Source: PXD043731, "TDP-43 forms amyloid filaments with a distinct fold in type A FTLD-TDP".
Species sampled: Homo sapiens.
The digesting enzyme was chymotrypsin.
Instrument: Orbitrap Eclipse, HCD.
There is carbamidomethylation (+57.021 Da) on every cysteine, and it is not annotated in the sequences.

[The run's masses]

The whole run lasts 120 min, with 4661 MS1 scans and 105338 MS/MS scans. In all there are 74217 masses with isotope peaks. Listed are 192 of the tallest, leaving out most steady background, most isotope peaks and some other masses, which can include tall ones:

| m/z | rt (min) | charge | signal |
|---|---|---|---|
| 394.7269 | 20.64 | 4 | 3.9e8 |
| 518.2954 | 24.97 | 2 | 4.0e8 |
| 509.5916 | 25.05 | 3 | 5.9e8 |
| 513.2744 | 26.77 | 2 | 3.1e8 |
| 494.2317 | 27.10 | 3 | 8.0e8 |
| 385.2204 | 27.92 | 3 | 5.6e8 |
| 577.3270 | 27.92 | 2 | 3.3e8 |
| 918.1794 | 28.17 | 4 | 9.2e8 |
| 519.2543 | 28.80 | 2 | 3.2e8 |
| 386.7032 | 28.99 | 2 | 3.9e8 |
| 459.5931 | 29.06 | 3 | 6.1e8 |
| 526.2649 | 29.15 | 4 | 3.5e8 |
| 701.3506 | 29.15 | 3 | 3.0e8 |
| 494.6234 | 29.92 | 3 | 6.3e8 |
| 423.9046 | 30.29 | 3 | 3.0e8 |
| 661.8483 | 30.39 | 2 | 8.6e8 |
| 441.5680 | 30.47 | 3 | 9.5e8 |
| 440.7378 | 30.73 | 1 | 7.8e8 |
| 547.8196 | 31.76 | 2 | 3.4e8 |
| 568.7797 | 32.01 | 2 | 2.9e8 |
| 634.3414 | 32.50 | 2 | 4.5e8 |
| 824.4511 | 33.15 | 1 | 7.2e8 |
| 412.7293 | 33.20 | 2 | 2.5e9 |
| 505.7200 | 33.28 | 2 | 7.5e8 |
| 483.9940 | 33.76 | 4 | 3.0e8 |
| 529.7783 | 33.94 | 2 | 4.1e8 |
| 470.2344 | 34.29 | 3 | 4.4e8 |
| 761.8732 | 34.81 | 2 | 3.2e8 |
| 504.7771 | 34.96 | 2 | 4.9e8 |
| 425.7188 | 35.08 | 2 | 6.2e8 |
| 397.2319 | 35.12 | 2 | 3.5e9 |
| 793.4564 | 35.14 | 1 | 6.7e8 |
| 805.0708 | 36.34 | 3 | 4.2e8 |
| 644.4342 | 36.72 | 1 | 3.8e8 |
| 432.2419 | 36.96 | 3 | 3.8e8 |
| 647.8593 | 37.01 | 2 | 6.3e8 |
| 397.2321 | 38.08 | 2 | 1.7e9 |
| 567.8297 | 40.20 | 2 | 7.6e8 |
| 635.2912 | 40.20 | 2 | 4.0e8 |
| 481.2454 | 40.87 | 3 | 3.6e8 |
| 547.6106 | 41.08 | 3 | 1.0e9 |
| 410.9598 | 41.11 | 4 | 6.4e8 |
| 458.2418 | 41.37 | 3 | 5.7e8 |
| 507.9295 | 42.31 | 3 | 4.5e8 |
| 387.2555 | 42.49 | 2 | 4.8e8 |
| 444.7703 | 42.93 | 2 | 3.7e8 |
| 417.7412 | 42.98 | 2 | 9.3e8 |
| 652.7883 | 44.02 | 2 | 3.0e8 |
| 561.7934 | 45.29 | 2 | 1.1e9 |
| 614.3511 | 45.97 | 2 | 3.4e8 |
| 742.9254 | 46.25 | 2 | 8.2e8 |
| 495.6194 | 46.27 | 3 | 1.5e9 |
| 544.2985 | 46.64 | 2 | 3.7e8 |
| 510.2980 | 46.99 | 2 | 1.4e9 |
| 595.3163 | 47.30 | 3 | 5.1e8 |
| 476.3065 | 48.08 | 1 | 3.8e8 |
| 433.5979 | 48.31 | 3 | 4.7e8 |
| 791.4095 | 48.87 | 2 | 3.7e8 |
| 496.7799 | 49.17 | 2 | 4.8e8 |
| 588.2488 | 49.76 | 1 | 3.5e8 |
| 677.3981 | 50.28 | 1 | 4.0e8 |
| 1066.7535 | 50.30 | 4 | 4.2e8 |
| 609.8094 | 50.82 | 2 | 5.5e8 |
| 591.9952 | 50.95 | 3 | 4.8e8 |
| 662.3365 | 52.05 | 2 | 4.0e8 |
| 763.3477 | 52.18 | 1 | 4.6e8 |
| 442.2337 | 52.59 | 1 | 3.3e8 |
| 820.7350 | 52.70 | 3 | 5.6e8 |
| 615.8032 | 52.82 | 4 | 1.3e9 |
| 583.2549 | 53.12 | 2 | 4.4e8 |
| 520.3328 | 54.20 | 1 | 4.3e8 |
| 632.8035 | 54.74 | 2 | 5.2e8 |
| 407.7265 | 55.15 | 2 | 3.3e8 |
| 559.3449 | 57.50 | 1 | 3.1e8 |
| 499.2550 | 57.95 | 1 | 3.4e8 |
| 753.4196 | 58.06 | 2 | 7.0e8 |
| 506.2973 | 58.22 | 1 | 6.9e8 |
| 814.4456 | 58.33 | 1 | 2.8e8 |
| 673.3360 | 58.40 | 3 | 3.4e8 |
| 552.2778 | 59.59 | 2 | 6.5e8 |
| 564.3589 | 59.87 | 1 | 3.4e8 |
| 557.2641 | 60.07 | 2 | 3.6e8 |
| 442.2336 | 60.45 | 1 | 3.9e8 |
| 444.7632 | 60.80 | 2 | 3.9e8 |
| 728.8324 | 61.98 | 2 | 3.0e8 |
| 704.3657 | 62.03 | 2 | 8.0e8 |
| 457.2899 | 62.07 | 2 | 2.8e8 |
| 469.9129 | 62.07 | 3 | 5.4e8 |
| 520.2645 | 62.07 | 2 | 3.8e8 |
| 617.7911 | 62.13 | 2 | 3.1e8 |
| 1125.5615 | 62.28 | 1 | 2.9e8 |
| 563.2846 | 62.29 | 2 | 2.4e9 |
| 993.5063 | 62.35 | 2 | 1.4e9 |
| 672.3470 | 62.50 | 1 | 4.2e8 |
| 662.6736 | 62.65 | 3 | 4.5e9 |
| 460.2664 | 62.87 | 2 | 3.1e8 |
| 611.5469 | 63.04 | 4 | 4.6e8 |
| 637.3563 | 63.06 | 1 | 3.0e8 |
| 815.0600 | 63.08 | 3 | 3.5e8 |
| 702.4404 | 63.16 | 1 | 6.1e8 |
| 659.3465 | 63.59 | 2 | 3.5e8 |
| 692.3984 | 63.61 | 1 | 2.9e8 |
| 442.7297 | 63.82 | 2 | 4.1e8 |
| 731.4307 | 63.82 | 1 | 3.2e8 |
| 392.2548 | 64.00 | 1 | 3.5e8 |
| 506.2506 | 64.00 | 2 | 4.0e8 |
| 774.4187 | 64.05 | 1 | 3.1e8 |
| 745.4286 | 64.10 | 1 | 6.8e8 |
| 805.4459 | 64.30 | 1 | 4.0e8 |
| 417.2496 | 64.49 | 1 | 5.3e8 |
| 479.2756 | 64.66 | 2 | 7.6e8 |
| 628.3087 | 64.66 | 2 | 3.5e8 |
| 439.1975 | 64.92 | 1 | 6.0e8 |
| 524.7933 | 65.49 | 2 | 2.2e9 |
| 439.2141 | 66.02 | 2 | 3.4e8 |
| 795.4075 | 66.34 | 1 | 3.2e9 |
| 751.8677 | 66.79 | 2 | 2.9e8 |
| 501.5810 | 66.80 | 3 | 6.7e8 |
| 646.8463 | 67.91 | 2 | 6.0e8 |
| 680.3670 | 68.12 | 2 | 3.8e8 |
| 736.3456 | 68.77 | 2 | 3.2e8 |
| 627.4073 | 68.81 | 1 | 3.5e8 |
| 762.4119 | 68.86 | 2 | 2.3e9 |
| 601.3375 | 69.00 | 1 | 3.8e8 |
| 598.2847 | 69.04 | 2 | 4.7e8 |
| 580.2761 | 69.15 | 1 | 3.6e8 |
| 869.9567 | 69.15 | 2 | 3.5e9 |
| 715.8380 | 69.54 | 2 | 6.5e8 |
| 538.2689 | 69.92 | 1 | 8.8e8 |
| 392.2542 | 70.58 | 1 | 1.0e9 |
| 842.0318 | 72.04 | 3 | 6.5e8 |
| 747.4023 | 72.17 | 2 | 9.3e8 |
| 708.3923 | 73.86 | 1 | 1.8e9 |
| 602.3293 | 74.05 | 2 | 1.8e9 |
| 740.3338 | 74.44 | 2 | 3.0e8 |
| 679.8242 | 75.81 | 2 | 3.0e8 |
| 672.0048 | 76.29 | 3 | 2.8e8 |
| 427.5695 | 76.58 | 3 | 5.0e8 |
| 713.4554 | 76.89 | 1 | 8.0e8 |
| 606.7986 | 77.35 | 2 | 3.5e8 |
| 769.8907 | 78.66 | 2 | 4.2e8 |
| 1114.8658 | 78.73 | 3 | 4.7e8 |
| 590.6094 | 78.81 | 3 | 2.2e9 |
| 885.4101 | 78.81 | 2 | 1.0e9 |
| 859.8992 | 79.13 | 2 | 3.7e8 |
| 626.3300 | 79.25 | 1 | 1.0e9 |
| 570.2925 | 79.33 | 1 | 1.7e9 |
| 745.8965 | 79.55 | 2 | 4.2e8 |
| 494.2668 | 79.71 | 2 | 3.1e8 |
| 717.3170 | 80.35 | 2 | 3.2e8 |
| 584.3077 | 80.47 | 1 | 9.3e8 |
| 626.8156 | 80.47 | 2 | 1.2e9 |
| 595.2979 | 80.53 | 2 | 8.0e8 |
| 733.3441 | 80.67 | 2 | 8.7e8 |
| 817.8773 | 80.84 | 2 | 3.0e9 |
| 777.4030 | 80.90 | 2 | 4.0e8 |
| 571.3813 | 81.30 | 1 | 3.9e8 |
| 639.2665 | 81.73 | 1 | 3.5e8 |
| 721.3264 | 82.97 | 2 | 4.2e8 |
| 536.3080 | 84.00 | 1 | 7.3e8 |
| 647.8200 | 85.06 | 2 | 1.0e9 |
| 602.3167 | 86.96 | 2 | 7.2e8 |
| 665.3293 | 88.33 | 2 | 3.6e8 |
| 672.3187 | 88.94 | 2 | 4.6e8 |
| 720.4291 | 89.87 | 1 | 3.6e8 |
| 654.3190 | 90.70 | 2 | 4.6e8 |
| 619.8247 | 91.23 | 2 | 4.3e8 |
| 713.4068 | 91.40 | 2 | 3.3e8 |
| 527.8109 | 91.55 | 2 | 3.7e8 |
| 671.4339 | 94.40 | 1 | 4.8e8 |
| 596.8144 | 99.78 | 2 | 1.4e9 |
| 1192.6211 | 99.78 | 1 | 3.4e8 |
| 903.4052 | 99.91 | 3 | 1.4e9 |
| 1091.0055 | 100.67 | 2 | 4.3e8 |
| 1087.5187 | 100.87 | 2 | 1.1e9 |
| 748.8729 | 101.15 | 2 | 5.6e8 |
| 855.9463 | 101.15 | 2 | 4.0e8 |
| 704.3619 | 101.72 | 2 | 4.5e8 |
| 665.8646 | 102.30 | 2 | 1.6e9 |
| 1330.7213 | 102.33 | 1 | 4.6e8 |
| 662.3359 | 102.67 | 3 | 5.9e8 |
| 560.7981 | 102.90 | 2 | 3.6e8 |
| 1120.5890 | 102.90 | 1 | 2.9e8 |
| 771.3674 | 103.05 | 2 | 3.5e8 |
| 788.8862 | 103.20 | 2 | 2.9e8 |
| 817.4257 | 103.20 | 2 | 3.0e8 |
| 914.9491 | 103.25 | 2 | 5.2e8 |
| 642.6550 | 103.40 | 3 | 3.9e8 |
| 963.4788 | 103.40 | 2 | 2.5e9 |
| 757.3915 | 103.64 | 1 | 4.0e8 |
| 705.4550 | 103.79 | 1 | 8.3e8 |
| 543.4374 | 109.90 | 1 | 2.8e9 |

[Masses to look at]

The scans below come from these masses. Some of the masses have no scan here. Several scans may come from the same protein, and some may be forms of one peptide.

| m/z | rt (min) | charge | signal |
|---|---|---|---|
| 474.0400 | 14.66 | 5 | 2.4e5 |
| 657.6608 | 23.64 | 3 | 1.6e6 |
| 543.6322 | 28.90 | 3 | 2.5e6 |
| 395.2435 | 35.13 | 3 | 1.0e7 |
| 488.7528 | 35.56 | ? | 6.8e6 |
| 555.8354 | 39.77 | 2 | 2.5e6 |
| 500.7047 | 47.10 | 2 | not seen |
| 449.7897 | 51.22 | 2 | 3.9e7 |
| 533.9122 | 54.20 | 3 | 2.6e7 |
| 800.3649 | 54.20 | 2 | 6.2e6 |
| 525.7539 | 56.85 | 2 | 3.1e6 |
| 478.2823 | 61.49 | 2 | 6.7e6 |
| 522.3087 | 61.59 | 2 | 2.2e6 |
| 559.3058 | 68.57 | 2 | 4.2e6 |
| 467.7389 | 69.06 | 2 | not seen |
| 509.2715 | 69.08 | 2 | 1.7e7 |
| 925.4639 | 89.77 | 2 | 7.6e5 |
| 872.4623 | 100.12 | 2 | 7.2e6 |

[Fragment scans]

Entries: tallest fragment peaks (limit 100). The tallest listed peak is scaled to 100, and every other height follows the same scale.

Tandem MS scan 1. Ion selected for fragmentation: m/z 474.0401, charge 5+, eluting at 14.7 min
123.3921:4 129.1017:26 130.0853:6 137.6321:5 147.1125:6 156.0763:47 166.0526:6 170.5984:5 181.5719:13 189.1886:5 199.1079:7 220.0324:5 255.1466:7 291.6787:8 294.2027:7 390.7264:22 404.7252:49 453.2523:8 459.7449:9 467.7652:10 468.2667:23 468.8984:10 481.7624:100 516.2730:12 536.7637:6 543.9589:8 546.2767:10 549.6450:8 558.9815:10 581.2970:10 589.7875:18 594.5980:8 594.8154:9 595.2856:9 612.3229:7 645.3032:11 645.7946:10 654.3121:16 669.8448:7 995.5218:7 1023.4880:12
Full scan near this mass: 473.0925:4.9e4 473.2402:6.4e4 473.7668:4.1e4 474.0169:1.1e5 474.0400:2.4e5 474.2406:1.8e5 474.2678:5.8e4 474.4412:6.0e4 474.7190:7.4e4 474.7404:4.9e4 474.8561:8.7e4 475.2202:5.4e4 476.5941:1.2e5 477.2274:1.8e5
Fragment assignments: {"b9++": 481.76, "b7++": 404.73, "y1": 156.08, "b4-NH3": 468.27, "y11++": 589.79, "y12++": 654.31, "y12-H2O++": 645.30, "y10++": 546.28, "y12-NH3++": 645.79, "y13+++": 468.90, "b11++": 594.82, "b8++": 453.25, "b5++": 291.68, "y2": 255.15}
Candidates:
1. TRRAPPEPGPESGQARGEHTVH	0.90

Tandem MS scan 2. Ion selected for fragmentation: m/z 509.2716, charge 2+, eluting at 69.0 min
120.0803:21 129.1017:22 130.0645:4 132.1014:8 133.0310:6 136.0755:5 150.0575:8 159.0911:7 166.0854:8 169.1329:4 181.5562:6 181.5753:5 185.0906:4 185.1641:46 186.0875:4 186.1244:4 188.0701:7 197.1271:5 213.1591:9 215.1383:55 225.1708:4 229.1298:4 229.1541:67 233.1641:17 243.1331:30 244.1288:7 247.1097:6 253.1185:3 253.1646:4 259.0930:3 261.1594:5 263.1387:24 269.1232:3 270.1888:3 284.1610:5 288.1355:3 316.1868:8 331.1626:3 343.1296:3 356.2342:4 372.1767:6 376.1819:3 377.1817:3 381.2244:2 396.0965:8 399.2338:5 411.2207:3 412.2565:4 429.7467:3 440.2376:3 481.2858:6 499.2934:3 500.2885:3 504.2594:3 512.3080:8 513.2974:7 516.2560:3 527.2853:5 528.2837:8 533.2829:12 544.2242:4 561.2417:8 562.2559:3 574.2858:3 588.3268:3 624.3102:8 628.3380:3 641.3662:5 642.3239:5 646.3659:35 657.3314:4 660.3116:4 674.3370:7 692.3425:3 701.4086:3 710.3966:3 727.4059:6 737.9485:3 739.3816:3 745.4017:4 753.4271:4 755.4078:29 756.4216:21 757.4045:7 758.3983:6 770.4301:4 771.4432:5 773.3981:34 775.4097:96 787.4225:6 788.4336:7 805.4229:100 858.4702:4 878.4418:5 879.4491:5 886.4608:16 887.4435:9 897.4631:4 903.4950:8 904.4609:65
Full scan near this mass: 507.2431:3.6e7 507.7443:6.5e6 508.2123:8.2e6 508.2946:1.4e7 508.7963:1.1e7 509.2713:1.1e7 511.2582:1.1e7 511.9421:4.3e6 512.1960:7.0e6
Fragment assignments: {"y6": 775.41, "y7": 904.46, "a2": 215.14, "y5": 646.37, "b2": 243.13, "b6": 755.41, "y2": 263.14, "immonium F": 120.08, "y4": 533.28, "y1": 166.09, "y6-H2O": 757.40, "a6": 727.41, "int LRNP": 481.29, "b3": 372.18, "int ELR": 399.23, "b5": 641.37, "y3": 377.18, "y4-NH3": 516.26, "int ELR-H2O": 381.22}
Candidates:
1. LEELRNPF	0.99

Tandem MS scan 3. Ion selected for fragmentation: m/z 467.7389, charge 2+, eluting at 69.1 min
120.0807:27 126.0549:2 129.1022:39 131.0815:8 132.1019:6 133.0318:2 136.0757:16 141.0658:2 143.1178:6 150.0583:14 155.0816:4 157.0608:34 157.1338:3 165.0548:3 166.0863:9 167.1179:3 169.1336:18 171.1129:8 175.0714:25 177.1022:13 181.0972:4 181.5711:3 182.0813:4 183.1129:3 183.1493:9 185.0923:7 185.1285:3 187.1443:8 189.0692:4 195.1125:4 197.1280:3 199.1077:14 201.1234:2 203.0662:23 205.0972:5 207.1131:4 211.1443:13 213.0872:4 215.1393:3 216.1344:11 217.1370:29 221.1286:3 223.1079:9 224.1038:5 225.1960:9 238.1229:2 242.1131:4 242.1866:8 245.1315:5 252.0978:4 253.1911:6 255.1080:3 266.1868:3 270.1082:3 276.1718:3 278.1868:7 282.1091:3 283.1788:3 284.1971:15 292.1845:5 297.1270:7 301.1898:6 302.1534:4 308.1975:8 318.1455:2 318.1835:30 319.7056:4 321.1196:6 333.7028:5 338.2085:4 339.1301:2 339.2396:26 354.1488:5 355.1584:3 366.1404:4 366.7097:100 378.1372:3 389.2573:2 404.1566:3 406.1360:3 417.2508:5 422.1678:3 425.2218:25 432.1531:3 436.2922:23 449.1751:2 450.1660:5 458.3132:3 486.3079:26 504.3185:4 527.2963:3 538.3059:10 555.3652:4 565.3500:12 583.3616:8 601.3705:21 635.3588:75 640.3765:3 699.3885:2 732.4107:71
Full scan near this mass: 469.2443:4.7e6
Fragment assignments: {"y6++": 366.71, "y5": 635.36, "y6": 732.41, "y5++": 318.18, "immonium F": 120.08, "int PLKF": 486.31, "int PLK": 339.24, "y3": 425.22, "a2": 175.07, "b2": 203.07, "int PPLK": 436.29, "y1": 150.06, "y4": 538.31, "int PPL": 308.20, "int PPLKF": 583.36, "y2": 297.13, "b3-H2O": 282.11, "int LKF": 389.26}
Candidates:
1. SDPPLKFM	0.99

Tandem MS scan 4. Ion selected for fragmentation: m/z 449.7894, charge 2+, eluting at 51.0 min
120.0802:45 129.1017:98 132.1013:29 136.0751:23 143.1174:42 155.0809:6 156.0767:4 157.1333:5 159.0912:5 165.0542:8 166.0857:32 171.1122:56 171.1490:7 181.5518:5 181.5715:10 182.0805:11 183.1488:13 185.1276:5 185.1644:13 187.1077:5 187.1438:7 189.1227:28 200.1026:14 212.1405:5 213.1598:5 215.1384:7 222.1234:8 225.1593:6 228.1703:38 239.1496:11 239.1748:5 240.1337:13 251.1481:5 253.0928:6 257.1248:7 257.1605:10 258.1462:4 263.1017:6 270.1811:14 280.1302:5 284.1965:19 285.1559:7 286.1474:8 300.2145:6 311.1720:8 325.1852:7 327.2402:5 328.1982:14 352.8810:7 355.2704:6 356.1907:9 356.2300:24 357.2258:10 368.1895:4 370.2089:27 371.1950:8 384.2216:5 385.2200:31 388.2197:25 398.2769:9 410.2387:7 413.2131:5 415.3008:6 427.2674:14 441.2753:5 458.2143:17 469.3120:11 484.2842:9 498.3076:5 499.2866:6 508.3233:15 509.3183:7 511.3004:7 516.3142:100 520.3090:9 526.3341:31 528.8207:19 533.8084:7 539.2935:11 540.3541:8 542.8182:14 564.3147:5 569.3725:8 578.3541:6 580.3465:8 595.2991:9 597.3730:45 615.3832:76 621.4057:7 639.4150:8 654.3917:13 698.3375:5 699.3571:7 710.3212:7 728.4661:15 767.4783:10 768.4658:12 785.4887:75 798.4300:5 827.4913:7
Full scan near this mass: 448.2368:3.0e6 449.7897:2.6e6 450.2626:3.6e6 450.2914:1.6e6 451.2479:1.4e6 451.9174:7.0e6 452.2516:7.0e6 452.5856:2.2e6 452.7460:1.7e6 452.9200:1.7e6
Fragment assignments: {"y5": 516.31, "y6": 615.38, "y8": 785.49, "b2": 171.11, "a2": 143.12, "int KQAG": 385.22, "y1": 132.10, "y2": 189.12, "y4-H2O": 370.21, "y4": 388.22, "int VKQ": 356.23, "b3": 284.20, "y7": 728.47, "int GIV": 270.18, "int KQA": 328.20, "int VKQA": 427.27, "y8-NH3": 768.47, "int IVKQ": 469.31, "b8": 767.48, "int GIVK": 398.28, "y4-NH3": 371.20, "b6": 639.42, "int QAG": 257.12, "b6-H2O": 621.41, "y5-NH3": 499.29, "parent-NH3++": 441.28}
Candidates:
1. IGIVKQAGL	0.99

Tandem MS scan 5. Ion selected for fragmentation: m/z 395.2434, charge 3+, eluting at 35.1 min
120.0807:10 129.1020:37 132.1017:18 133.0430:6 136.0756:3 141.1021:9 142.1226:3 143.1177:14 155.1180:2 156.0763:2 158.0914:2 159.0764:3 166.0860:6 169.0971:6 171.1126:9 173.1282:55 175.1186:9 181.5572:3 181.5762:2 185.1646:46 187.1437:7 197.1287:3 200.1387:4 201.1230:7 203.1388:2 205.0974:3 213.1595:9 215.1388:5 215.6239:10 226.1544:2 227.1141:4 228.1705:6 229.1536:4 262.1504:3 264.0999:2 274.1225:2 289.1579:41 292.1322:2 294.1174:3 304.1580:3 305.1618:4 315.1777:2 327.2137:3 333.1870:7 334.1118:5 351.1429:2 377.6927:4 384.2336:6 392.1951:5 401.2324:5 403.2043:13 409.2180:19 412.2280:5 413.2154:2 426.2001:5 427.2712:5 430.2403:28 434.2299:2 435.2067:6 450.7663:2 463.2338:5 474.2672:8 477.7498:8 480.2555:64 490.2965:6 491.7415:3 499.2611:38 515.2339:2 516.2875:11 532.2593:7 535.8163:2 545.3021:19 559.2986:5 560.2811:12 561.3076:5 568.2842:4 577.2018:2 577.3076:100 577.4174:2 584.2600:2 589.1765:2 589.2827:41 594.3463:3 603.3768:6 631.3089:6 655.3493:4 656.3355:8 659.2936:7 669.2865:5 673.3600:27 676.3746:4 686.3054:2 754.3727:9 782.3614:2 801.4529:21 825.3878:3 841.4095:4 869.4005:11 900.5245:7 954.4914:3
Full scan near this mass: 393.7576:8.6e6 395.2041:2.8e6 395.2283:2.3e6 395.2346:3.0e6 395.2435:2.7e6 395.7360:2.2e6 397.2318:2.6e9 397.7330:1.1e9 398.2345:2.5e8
Against scan 4, the neutral mass is about 285.14 Da heavier. The peaks in common include that scan's b2. Shifted by that mass: that scan's y2 to 474.27 (y4 here), y4 to 673.36 (y6 here), y5 to 801.45 (y7 here), y6 to 900.52 (y8 here).
Fragment assignments: {"y6": 673.36, "y7": 801.45, "y5": 545.30, "a2": 143.12, "b2": 171.11, "y1": 175.12, "y4": 474.27, "y6-NH3": 656.34, "y8": 900.52, "y7++": 401.23, "y6-H2O": 655.35, "y2": 304.16, "y10++": 535.82, "y1-NH3": 158.09, "y8++": 450.77}
Candidates:
1. IGIVKQAGLER	0.90

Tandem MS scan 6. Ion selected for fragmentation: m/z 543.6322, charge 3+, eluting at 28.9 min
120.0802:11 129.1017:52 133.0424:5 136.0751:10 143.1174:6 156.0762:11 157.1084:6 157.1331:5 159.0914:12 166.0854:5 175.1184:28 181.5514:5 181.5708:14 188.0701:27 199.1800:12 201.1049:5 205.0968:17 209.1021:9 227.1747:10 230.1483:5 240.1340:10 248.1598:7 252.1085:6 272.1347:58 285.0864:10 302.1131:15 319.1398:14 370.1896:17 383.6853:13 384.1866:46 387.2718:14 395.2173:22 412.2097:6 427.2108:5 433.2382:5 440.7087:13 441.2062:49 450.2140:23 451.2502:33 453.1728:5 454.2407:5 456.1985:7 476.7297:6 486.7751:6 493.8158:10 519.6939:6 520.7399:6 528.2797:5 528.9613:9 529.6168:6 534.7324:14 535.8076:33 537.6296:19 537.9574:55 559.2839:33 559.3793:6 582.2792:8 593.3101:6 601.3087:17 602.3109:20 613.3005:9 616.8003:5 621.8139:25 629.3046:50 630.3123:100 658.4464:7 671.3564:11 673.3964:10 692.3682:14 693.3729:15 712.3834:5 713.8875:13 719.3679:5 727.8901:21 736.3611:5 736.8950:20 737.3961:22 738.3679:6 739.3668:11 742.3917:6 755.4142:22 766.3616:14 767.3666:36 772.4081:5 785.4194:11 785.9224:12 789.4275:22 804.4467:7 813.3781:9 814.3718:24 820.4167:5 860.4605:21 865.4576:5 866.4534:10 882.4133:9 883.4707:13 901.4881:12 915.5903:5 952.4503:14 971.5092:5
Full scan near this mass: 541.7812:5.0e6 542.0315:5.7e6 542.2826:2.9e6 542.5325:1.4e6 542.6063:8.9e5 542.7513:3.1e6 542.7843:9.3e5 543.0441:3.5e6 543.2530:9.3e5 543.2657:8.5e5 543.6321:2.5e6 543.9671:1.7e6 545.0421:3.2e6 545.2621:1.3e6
Fragment assignments: {"b6": 630.31, "parent-NH3+++": 537.96, "b5": 559.28, "y10++": 535.81, "y1": 175.12, "b12++": 621.81, "y7-NH3": 755.41, "y14++ 13C": 737.40, "b14++": 727.89, "y14++": 736.90, "parent-H2O+++": 537.63, "y13++": 693.37, "y3": 387.27, "y8-NH3": 883.47, "b13++": 671.36, "b6-NH3": 613.30, "y1-H2O": 157.11, "b14-NH3++": 719.37}
Candidates:
1. RSTVDAVQGGRDVLR	0.99

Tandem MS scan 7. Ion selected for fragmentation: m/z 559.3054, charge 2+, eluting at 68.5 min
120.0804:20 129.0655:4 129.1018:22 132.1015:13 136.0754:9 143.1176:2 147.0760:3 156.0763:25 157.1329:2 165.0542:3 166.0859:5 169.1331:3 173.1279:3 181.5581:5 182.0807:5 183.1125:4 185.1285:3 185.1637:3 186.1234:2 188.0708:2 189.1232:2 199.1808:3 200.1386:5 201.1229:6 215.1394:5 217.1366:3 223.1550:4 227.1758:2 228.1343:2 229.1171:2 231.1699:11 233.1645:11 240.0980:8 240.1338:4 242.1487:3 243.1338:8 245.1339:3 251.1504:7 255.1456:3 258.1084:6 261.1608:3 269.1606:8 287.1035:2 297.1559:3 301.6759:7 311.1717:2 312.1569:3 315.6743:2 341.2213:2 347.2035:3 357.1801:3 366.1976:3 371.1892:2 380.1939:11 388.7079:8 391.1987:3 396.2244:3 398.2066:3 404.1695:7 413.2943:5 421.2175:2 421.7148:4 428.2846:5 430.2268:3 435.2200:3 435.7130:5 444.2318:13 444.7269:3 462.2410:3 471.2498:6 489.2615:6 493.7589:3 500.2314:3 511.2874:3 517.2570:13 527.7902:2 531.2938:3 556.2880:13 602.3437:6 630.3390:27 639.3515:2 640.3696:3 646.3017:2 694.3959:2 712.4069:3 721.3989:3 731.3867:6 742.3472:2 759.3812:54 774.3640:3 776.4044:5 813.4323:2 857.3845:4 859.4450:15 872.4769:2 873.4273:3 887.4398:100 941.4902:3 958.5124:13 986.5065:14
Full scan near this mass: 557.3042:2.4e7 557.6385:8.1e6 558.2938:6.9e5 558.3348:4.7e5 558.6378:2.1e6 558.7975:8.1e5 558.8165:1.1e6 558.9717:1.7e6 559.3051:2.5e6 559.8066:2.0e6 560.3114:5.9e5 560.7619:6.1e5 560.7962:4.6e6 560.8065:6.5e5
Fragment assignments: {"b7": 887.44, "b6": 759.38, "b5": 630.34, "a7": 859.45, "b8": 986.51, "y1": 132.10, "b4": 517.26, "a8": 958.51, "b6++": 380.19, "y2": 231.17, "int IE": 243.13, "int EQ-H2O": 240.10, "b3": 404.17, "y4-NH3": 471.25, "a6": 731.39, "a5": 602.34, "int EQ": 258.11, "a4": 489.26, "b7-NH3++": 435.71, "int QV-CO": 200.14, "int IE-CO": 215.14, "int II-CO": 199.18, "b4-NH3": 500.23, "b7-H2O++": 435.22, "b8++": 493.76, "b6-H2O++": 371.19, "b5++": 315.67, "int QV": 228.13, "b6-NH3": 742.35, "int II": 227.18}
Candidates:
1. SCRIIEQVL	0.90

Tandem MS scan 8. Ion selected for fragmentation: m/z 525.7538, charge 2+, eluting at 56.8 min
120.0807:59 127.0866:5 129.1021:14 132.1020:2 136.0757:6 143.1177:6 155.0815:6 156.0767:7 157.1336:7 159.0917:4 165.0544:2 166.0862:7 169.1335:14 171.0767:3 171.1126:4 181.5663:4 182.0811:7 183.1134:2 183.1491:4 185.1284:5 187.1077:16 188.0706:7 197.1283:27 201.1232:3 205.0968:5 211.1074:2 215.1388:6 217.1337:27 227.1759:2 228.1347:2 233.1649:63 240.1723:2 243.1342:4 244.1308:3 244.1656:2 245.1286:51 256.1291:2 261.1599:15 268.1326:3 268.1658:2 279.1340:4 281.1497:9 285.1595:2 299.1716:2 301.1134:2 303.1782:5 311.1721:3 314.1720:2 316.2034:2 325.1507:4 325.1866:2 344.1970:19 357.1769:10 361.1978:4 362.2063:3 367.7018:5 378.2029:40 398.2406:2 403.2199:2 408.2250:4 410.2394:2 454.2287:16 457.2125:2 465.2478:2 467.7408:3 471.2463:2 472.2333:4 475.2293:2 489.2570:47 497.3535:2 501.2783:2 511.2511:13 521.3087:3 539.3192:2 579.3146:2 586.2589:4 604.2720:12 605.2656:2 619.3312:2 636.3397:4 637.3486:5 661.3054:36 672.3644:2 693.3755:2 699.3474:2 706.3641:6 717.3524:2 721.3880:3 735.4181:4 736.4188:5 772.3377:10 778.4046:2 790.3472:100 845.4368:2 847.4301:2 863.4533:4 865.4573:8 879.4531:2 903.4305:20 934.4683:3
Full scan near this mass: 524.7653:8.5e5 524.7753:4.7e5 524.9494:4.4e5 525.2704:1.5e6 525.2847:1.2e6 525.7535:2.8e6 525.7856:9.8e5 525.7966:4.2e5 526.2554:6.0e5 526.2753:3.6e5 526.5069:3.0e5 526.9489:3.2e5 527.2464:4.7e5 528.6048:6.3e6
Fragment assignments: {"y6": 790.35, "a2": 233.16, "immonium F": 120.08, "y3": 489.26, "y5": 661.31, "y7": 903.43, "b2": 261.16, "y6-H2O": 772.34, "int LE-CO": 215.14, "y1": 205.10, "int LE": 243.13, "y2": 361.20, "immonium W": 159.09, "y3-NH3": 472.23, "a3": 362.21, "int GDQR": 457.21, "y3-H2O": 471.25, "int GDQ": 301.11}
Candidates:
1. FLEGDQRW	0.99

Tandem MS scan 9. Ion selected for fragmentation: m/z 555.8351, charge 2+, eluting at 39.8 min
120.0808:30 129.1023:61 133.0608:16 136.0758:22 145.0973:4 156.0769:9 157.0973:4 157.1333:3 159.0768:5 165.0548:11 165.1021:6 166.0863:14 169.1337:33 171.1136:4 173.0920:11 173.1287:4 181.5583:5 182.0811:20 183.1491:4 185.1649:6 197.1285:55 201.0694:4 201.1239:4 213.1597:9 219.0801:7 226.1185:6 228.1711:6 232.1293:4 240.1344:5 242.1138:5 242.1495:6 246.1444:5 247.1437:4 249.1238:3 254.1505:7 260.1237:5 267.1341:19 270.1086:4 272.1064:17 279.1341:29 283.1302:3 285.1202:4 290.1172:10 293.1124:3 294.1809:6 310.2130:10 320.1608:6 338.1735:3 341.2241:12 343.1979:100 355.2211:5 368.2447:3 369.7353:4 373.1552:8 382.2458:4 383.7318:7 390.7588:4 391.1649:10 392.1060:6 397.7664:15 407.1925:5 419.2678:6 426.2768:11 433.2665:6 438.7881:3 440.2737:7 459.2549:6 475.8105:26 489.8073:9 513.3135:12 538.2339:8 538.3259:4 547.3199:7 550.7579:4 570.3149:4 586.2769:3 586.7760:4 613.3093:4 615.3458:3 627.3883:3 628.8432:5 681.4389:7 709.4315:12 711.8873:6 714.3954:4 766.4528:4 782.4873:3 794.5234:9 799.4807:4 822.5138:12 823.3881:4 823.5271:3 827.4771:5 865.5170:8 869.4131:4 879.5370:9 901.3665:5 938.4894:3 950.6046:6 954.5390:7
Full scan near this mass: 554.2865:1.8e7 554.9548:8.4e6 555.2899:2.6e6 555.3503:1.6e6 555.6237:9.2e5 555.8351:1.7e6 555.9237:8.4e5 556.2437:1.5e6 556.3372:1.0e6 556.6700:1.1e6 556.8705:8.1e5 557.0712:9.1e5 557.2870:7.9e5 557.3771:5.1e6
Fragment assignments: {"y1": 133.06, "b6": 709.43, "b4": 513.31, "b7": 822.51, "b8": 879.54, "a7": 794.52, "b9++": 489.81, "b8++": 440.27, "parent-NH3++": 547.32, "a6": 681.44, "b6++": 355.22, "y2": 232.13}
Candidates:
1. DRLKPVIGVN	0.70
2. another sequence or form	0.30

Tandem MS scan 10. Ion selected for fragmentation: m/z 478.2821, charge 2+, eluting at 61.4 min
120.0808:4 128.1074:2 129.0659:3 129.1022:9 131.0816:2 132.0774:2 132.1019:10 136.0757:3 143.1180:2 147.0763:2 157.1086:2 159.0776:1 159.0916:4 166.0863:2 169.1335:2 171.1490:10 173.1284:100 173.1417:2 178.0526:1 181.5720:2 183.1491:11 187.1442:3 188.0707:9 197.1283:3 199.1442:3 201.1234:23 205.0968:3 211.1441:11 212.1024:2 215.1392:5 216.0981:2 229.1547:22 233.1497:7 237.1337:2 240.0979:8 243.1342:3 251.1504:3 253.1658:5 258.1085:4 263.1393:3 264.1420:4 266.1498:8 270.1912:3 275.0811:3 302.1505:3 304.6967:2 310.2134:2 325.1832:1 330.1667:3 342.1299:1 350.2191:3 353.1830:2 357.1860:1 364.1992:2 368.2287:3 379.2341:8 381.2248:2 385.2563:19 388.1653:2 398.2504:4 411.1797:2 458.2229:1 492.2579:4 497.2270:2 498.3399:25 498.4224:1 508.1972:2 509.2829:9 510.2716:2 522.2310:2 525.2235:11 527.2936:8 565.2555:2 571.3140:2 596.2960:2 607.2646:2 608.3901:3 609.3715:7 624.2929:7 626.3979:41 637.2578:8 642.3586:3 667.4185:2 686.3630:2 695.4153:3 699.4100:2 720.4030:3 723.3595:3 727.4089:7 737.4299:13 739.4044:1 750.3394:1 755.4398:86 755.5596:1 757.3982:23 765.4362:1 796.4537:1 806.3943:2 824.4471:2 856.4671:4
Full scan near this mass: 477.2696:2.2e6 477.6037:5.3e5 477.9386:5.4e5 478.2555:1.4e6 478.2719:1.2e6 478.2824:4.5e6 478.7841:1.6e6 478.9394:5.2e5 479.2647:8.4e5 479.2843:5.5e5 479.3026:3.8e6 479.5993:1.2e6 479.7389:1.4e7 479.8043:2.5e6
Fragment assignments: {"a2": 173.13, "y6": 755.44, "y5": 626.40, "y4": 498.34, "b2": 201.12, "y2": 229.15, "y3": 385.26, "y6-H2O": 737.43, "y2-H2O": 211.14, "y1": 132.10, "int EQ-H2O": 240.10, "int EQLR": 527.29, "y5-NH3": 609.37, "b6": 727.41, "int LE-CO": 215.14, "int EQ": 258.11, "int QLR": 398.25, "int LE": 243.13, "y3-NH3": 368.23, "b3": 330.17, "int LR": 270.19, "a6": 699.41, "b5": 571.31, "b4": 458.22}
Candidates:
1. SLEQLRPL	0.99

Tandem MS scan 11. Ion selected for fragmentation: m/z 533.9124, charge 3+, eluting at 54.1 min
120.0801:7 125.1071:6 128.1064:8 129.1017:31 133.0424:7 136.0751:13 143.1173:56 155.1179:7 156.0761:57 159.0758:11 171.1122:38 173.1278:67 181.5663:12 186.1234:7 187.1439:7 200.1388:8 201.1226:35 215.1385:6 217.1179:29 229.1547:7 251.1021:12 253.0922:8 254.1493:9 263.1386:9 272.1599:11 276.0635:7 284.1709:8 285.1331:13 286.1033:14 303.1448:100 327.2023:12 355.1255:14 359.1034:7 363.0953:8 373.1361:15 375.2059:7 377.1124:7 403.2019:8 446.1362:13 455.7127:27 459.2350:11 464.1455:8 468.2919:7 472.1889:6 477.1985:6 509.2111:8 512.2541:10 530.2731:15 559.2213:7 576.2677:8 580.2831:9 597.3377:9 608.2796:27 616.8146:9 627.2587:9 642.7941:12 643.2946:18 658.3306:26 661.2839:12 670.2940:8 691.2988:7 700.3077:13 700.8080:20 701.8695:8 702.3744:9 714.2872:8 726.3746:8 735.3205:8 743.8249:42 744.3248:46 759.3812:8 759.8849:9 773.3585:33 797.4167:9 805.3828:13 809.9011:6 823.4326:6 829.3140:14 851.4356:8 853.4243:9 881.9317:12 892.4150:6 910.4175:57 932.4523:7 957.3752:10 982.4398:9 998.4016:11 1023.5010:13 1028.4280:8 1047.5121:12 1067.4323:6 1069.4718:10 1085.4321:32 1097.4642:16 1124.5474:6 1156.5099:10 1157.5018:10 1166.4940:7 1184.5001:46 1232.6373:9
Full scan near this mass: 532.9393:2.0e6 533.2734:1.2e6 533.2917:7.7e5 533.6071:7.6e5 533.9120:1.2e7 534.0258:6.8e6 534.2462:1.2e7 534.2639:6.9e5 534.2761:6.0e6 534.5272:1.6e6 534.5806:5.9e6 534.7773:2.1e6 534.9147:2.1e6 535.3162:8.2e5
Fragment assignments: {"y2": 303.14, "a2": 173.13, "y9": 910.42, "y14++ 13C": 744.32, "y14++": 743.82, "b2": 201.12, "y8": 773.36, "y9++": 455.71, "y7": 658.33, "y13++ 13C": 700.81, "y12++ 13C": 643.29, "y5": 530.27, "y10": 1023.50, "y2-H2O": 285.13, "y13++": 700.31, "y12++": 642.79, "y4": 459.24, "y10++": 512.25, "int SDC": 363.10, "int SDCT": 464.15, "int DCT": 377.11, "b5-H2O": 559.22, "immonium F": 120.08, "y13-H2O++": 691.30, "immonium C(cam)": 133.04, "int DCT-H2O": 359.10, "y11": 1124.55, "y9-H2O": 892.42}
Candidates:
1. LSDCTIHDGAAGVHF	0.99

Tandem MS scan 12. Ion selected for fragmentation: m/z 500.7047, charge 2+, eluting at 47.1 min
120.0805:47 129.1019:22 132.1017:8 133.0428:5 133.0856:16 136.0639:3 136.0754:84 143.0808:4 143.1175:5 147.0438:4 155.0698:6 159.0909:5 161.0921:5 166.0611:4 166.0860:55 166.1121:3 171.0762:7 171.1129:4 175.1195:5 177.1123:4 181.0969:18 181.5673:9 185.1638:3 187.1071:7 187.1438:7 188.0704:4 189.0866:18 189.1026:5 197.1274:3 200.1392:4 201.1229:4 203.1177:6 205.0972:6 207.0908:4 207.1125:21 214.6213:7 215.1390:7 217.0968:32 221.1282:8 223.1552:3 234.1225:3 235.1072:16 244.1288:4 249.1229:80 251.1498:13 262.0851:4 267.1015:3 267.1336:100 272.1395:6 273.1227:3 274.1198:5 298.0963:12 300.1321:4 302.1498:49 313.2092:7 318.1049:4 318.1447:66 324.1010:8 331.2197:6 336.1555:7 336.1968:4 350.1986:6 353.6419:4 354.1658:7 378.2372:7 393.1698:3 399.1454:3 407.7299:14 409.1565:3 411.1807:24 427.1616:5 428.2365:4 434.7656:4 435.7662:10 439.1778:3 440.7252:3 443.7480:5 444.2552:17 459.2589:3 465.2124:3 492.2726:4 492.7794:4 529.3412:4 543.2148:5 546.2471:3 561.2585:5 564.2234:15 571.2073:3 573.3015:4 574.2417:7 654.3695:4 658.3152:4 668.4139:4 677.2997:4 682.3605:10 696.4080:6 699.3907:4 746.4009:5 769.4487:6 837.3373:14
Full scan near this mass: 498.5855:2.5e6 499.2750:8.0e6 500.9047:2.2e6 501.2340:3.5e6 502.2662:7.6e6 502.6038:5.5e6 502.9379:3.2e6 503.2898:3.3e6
Fragment assignments: {"y2": 267.13, "immonium Y": 136.08, "y2-H2O": 249.12, "y1": 166.09, "immonium F": 120.08, "int CIH": 411.18, "y4": 564.22, "y6": 837.34, "b2": 324.10, "b4": 574.24, "y3": 427.16, "immonium C(cam)": 133.04, "y5": 677.30, "a4": 546.25, "int HCT": 399.15, "int CIHC": 571.21, "y3-H2O": 409.16}
Candidates:
1. YCIHCTF	0.99

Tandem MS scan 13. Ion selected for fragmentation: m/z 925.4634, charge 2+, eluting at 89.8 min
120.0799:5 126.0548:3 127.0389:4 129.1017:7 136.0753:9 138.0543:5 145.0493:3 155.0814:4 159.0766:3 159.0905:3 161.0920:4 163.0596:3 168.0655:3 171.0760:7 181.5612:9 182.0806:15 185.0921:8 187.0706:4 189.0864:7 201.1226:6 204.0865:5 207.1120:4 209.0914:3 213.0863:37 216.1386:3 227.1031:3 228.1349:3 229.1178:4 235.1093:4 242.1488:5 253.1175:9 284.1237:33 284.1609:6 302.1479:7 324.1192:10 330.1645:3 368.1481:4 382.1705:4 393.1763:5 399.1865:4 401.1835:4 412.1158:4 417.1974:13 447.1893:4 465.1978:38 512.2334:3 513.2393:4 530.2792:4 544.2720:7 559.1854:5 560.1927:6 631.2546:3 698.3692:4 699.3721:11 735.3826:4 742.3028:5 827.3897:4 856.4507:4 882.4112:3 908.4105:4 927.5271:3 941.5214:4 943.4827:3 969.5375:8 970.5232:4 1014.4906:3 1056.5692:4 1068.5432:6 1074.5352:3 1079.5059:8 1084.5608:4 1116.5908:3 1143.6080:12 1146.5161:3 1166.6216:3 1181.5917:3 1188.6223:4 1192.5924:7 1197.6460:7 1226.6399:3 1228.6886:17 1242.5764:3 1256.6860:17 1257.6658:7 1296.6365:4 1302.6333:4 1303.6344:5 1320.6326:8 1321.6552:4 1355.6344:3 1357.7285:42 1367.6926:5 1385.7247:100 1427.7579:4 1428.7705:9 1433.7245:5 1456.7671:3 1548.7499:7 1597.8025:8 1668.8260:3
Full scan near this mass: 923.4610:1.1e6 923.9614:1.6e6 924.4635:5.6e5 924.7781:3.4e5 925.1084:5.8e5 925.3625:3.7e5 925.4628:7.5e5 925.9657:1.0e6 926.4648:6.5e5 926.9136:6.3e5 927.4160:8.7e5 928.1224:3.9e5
Fragment assignments: {"b12": 1385.72, "a12": 1357.73, "y4": 465.20, "int PD": 213.09, "int PDA": 284.12, "a11": 1228.69, "b11": 1256.69, "y1": 182.08, "b4": 417.20, "b10": 1143.61, "immonium Y": 136.08, "y2": 253.12, "y9": 1079.51, "int PD-CO": 185.09, "b14": 1597.80, "y11": 1320.63, "y13": 1548.75, "b2-H2O": 171.08, "b2": 189.09, "y10": 1192.59, "b3-H2O": 284.16, "int SL": 201.12, "y11-NH3": 1303.63, "y12": 1433.72, "b12-H2O": 1367.69, "int IQ": 242.15, "y11-H2O": 1302.63, "b9": 1056.57, "y4-H2O": 447.19, "int LD": 229.12, "y2-H2O": 235.11, "int DA": 187.07, "a2": 161.09, "b4-H2O": 399.19, "y3": 368.15, "b5": 530.28, "b8": 927.53, "b15": 1668.83, "int TLD": 330.16, "int DA-CO": 159.08, "int EP": 227.10, "int EP-H2O": 209.09}
Candidates:
1. STLDIQLRESLEPDAY	0.99

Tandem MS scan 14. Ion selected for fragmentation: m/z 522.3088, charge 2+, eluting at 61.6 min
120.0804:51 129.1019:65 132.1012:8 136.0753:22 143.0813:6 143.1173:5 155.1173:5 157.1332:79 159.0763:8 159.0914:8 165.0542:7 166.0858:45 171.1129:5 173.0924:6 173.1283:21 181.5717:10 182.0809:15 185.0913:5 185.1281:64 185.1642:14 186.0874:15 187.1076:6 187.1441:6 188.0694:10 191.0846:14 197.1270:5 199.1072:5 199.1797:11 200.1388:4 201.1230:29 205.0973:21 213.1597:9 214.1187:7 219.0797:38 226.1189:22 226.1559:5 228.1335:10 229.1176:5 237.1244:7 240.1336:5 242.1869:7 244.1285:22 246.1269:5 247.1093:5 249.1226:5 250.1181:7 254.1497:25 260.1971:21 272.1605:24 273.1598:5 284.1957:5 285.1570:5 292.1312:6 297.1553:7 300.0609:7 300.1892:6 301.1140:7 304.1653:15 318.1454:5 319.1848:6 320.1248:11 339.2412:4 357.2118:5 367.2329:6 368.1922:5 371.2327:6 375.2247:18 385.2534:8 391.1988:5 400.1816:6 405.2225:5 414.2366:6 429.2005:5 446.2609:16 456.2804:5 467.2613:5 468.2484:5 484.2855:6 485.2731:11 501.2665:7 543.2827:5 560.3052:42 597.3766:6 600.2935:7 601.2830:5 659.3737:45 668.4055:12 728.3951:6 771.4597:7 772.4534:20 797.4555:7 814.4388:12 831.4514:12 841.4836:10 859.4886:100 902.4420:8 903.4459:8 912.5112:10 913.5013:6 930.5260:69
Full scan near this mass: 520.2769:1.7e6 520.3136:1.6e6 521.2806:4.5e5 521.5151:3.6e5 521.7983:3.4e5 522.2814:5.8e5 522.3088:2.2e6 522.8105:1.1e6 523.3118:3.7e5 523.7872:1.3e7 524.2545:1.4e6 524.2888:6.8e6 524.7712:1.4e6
Fragment assignments: {"y8": 859.49, "a2": 157.13, "y9": 930.53, "b2": 185.13, "y6": 659.37, "y5": 560.31, "int SL": 201.12, "b3-H2O": 254.15, "b3": 272.16, "int DK": 244.13, "y2": 260.20, "int SL-CO": 173.13, "y7": 772.45, "y3": 375.22, "y4": 446.26, "int NA": 186.09, "int LV-CO": 185.16, "b9": 912.51, "y8-H2O": 841.48, "int LV": 213.16, "y1": 132.10, "int AS": 159.08, "y2-H2O": 242.19, "int VN": 214.12, "int NAD": 301.11, "y9-NH3": 913.50, "int SLV": 300.19, "int SLVN": 414.24, "b4-H2O": 367.23, "int VNAD": 400.18, "y3-H2O": 357.21, "y5-NH3": 543.28, "int VNA": 285.16}
Candidates:
1. IASLVNADKL	0.99

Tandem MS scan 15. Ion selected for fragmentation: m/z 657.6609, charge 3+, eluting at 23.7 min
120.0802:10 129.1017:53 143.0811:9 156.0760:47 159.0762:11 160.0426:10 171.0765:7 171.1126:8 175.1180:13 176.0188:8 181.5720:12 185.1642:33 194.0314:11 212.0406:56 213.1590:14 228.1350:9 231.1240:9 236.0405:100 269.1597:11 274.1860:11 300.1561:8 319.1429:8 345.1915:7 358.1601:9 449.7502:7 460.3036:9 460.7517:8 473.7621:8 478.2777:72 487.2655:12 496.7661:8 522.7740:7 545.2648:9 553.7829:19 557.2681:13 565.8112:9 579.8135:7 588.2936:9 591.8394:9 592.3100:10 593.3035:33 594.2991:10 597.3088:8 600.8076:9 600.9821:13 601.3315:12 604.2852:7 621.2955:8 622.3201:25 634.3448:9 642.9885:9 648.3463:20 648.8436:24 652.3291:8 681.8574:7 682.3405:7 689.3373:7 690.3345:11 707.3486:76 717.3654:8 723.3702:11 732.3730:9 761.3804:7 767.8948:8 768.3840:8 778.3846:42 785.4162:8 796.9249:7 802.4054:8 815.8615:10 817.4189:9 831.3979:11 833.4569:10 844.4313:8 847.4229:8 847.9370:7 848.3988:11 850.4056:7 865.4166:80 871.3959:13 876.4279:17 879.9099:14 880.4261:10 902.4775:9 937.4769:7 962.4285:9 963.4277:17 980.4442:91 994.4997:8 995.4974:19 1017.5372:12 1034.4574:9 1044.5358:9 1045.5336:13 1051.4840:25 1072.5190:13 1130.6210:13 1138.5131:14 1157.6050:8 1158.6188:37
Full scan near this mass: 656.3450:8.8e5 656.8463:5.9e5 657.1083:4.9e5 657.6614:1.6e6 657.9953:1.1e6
Fragment assignments: {"y9": 980.44, "y8": 865.42, "y6": 707.35, "y4": 478.28, "y7": 778.38, "a2": 185.16, "y5": 593.30, "y10": 1051.48, "b11++": 553.78, "y9-NH3": 963.43, "b2": 213.16, "y17++": 879.91, "y11": 1138.51, "y1": 175.12, "y17-NH3++": 871.40, "b10-H2O++": 487.27, "int SA": 159.08, "y8-NH3": 848.40, "y2": 274.19, "b8": 833.46, "immonium F": 120.08, "y16++": 815.86, "y9-H2O": 962.43, "b9-H2O": 902.48, "b4-H2O": 460.30, "b11-NH3++": 545.26, "y10-NH3": 1034.46, "b12-H2O++": 588.29, "b9++": 460.75, "y6-H2O": 689.34}
Candidates:
1. VLKHSGPNSADSANDGFVR	0.99

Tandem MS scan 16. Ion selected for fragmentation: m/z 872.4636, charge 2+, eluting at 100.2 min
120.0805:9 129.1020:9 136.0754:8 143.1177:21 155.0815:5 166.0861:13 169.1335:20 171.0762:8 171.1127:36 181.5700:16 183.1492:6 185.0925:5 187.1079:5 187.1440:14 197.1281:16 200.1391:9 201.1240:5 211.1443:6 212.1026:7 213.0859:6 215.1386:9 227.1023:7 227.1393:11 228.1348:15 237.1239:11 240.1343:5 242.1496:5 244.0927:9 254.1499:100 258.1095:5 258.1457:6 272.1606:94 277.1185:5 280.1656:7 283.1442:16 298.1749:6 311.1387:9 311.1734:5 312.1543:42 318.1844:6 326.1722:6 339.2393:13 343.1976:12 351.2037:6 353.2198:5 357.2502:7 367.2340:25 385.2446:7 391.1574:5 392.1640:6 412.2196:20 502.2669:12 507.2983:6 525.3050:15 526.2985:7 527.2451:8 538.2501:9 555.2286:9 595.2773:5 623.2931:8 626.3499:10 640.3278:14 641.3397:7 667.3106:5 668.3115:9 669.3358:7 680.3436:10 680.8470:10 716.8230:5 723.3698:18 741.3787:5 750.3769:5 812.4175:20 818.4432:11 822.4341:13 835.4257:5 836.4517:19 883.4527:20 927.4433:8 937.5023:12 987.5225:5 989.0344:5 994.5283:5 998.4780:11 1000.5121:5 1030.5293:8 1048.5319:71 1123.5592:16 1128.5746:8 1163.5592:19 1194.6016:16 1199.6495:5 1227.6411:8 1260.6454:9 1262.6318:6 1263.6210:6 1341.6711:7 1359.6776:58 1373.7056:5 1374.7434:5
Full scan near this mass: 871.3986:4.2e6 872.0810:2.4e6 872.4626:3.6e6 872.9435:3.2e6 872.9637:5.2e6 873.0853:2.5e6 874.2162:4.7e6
Fragment assignments: {"b3-H2O": 254.15, "b3": 272.16, "y10": 1048.53, "y13": 1359.68, "int PVD": 312.15, "b2": 171.11, "b4-H2O": 367.23, "a2": 143.12, "int PEGK": 412.22, "int PV-CO": 169.13, "y11": 1163.56, "int PV": 197.13, "int PEGKI": 525.31, "int IT-CO": 187.14, "y8": 822.43, "y1": 166.09, "y2": 237.12, "int PEGKIT": 626.35, "y13++ 13C": 680.85, "y13++": 680.34, "int IT": 215.14, "immonium F": 120.08, "int PVDPE": 538.25, "y10-H2O": 1030.53, "a4": 357.25, "b4": 385.24, "int PE": 227.10, "y13-H2O": 1341.67, "y12": 1262.63, "int DP": 213.09, "int LP": 211.14, "int LP-CO": 183.15, "int GEA": 258.11, "int DP-CO": 185.09}
Candidates:
1. GITLPVDPEGKITGEAF	0.99

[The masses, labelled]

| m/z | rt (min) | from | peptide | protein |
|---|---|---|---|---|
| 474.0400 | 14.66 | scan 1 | TRRAPPEPGPESGQARGEHTVH | C2CD4C |
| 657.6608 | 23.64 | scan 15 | VLKHSGPNSADSANDGFVR | HNRNPF |
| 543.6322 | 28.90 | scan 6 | RSTVDAVQGGRDVLR | RNF31 |
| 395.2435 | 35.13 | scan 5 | IGIVKQAGLER | HNRNPF |
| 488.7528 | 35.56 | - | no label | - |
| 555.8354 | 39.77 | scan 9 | DRLKPVIGVN (uncertain) | NADK2, if the peptide is right |
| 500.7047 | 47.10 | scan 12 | YCIHCTF | RNF31 |
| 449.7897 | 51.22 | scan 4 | IGIVKQAGL | HNRNPF |
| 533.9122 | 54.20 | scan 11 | LSDCTIHDGAAGVHF | HNRNPF |
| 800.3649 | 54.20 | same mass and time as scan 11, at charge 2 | LSDCTIHDGAAGVHF | HNRNPF |
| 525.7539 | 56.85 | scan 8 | FLEGDQRW | VPS33B |
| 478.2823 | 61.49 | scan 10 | SLEQLRPL | RNF31 |
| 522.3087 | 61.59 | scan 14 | IASLVNADKL | VPS33B |
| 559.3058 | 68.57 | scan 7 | SCRIIEQVL | VPS33B |
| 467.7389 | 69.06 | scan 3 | SDPPLKFM | HNRNPF |
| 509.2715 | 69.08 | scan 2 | LEELRNPF | MOG |
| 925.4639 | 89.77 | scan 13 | STLDIQLRESLEPDAY | RNF31 |
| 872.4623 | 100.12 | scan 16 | GITLPVDPEGKITGEAF | HNRNPF |

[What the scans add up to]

- Scans 3, 4, 5, 11, 15 and 16: 6 peptides of Heterogeneous nuclear ribonucleoprotein F (HNRNPF, P52597). These scans cover residues 31-45, 96-114, 140-156, 195-202 and 220-230 of its 415 residues.
- Scans 6, 10, 12 and 13: 4 peptides of E3 ubiquitin-protein ligase RNF31 (RNF31, Q96EP0). These scans cover residues 30-37, 106-120, 414-420 and 763-778 of its 1072 residues.
- Scans 7, 8 and 14: 3 peptides of Vacuolar protein sorting-associated protein 33B (VPS33B, Q9H267). These scans cover residues 95-104, 165-172 and 521-529 of its 617 residues.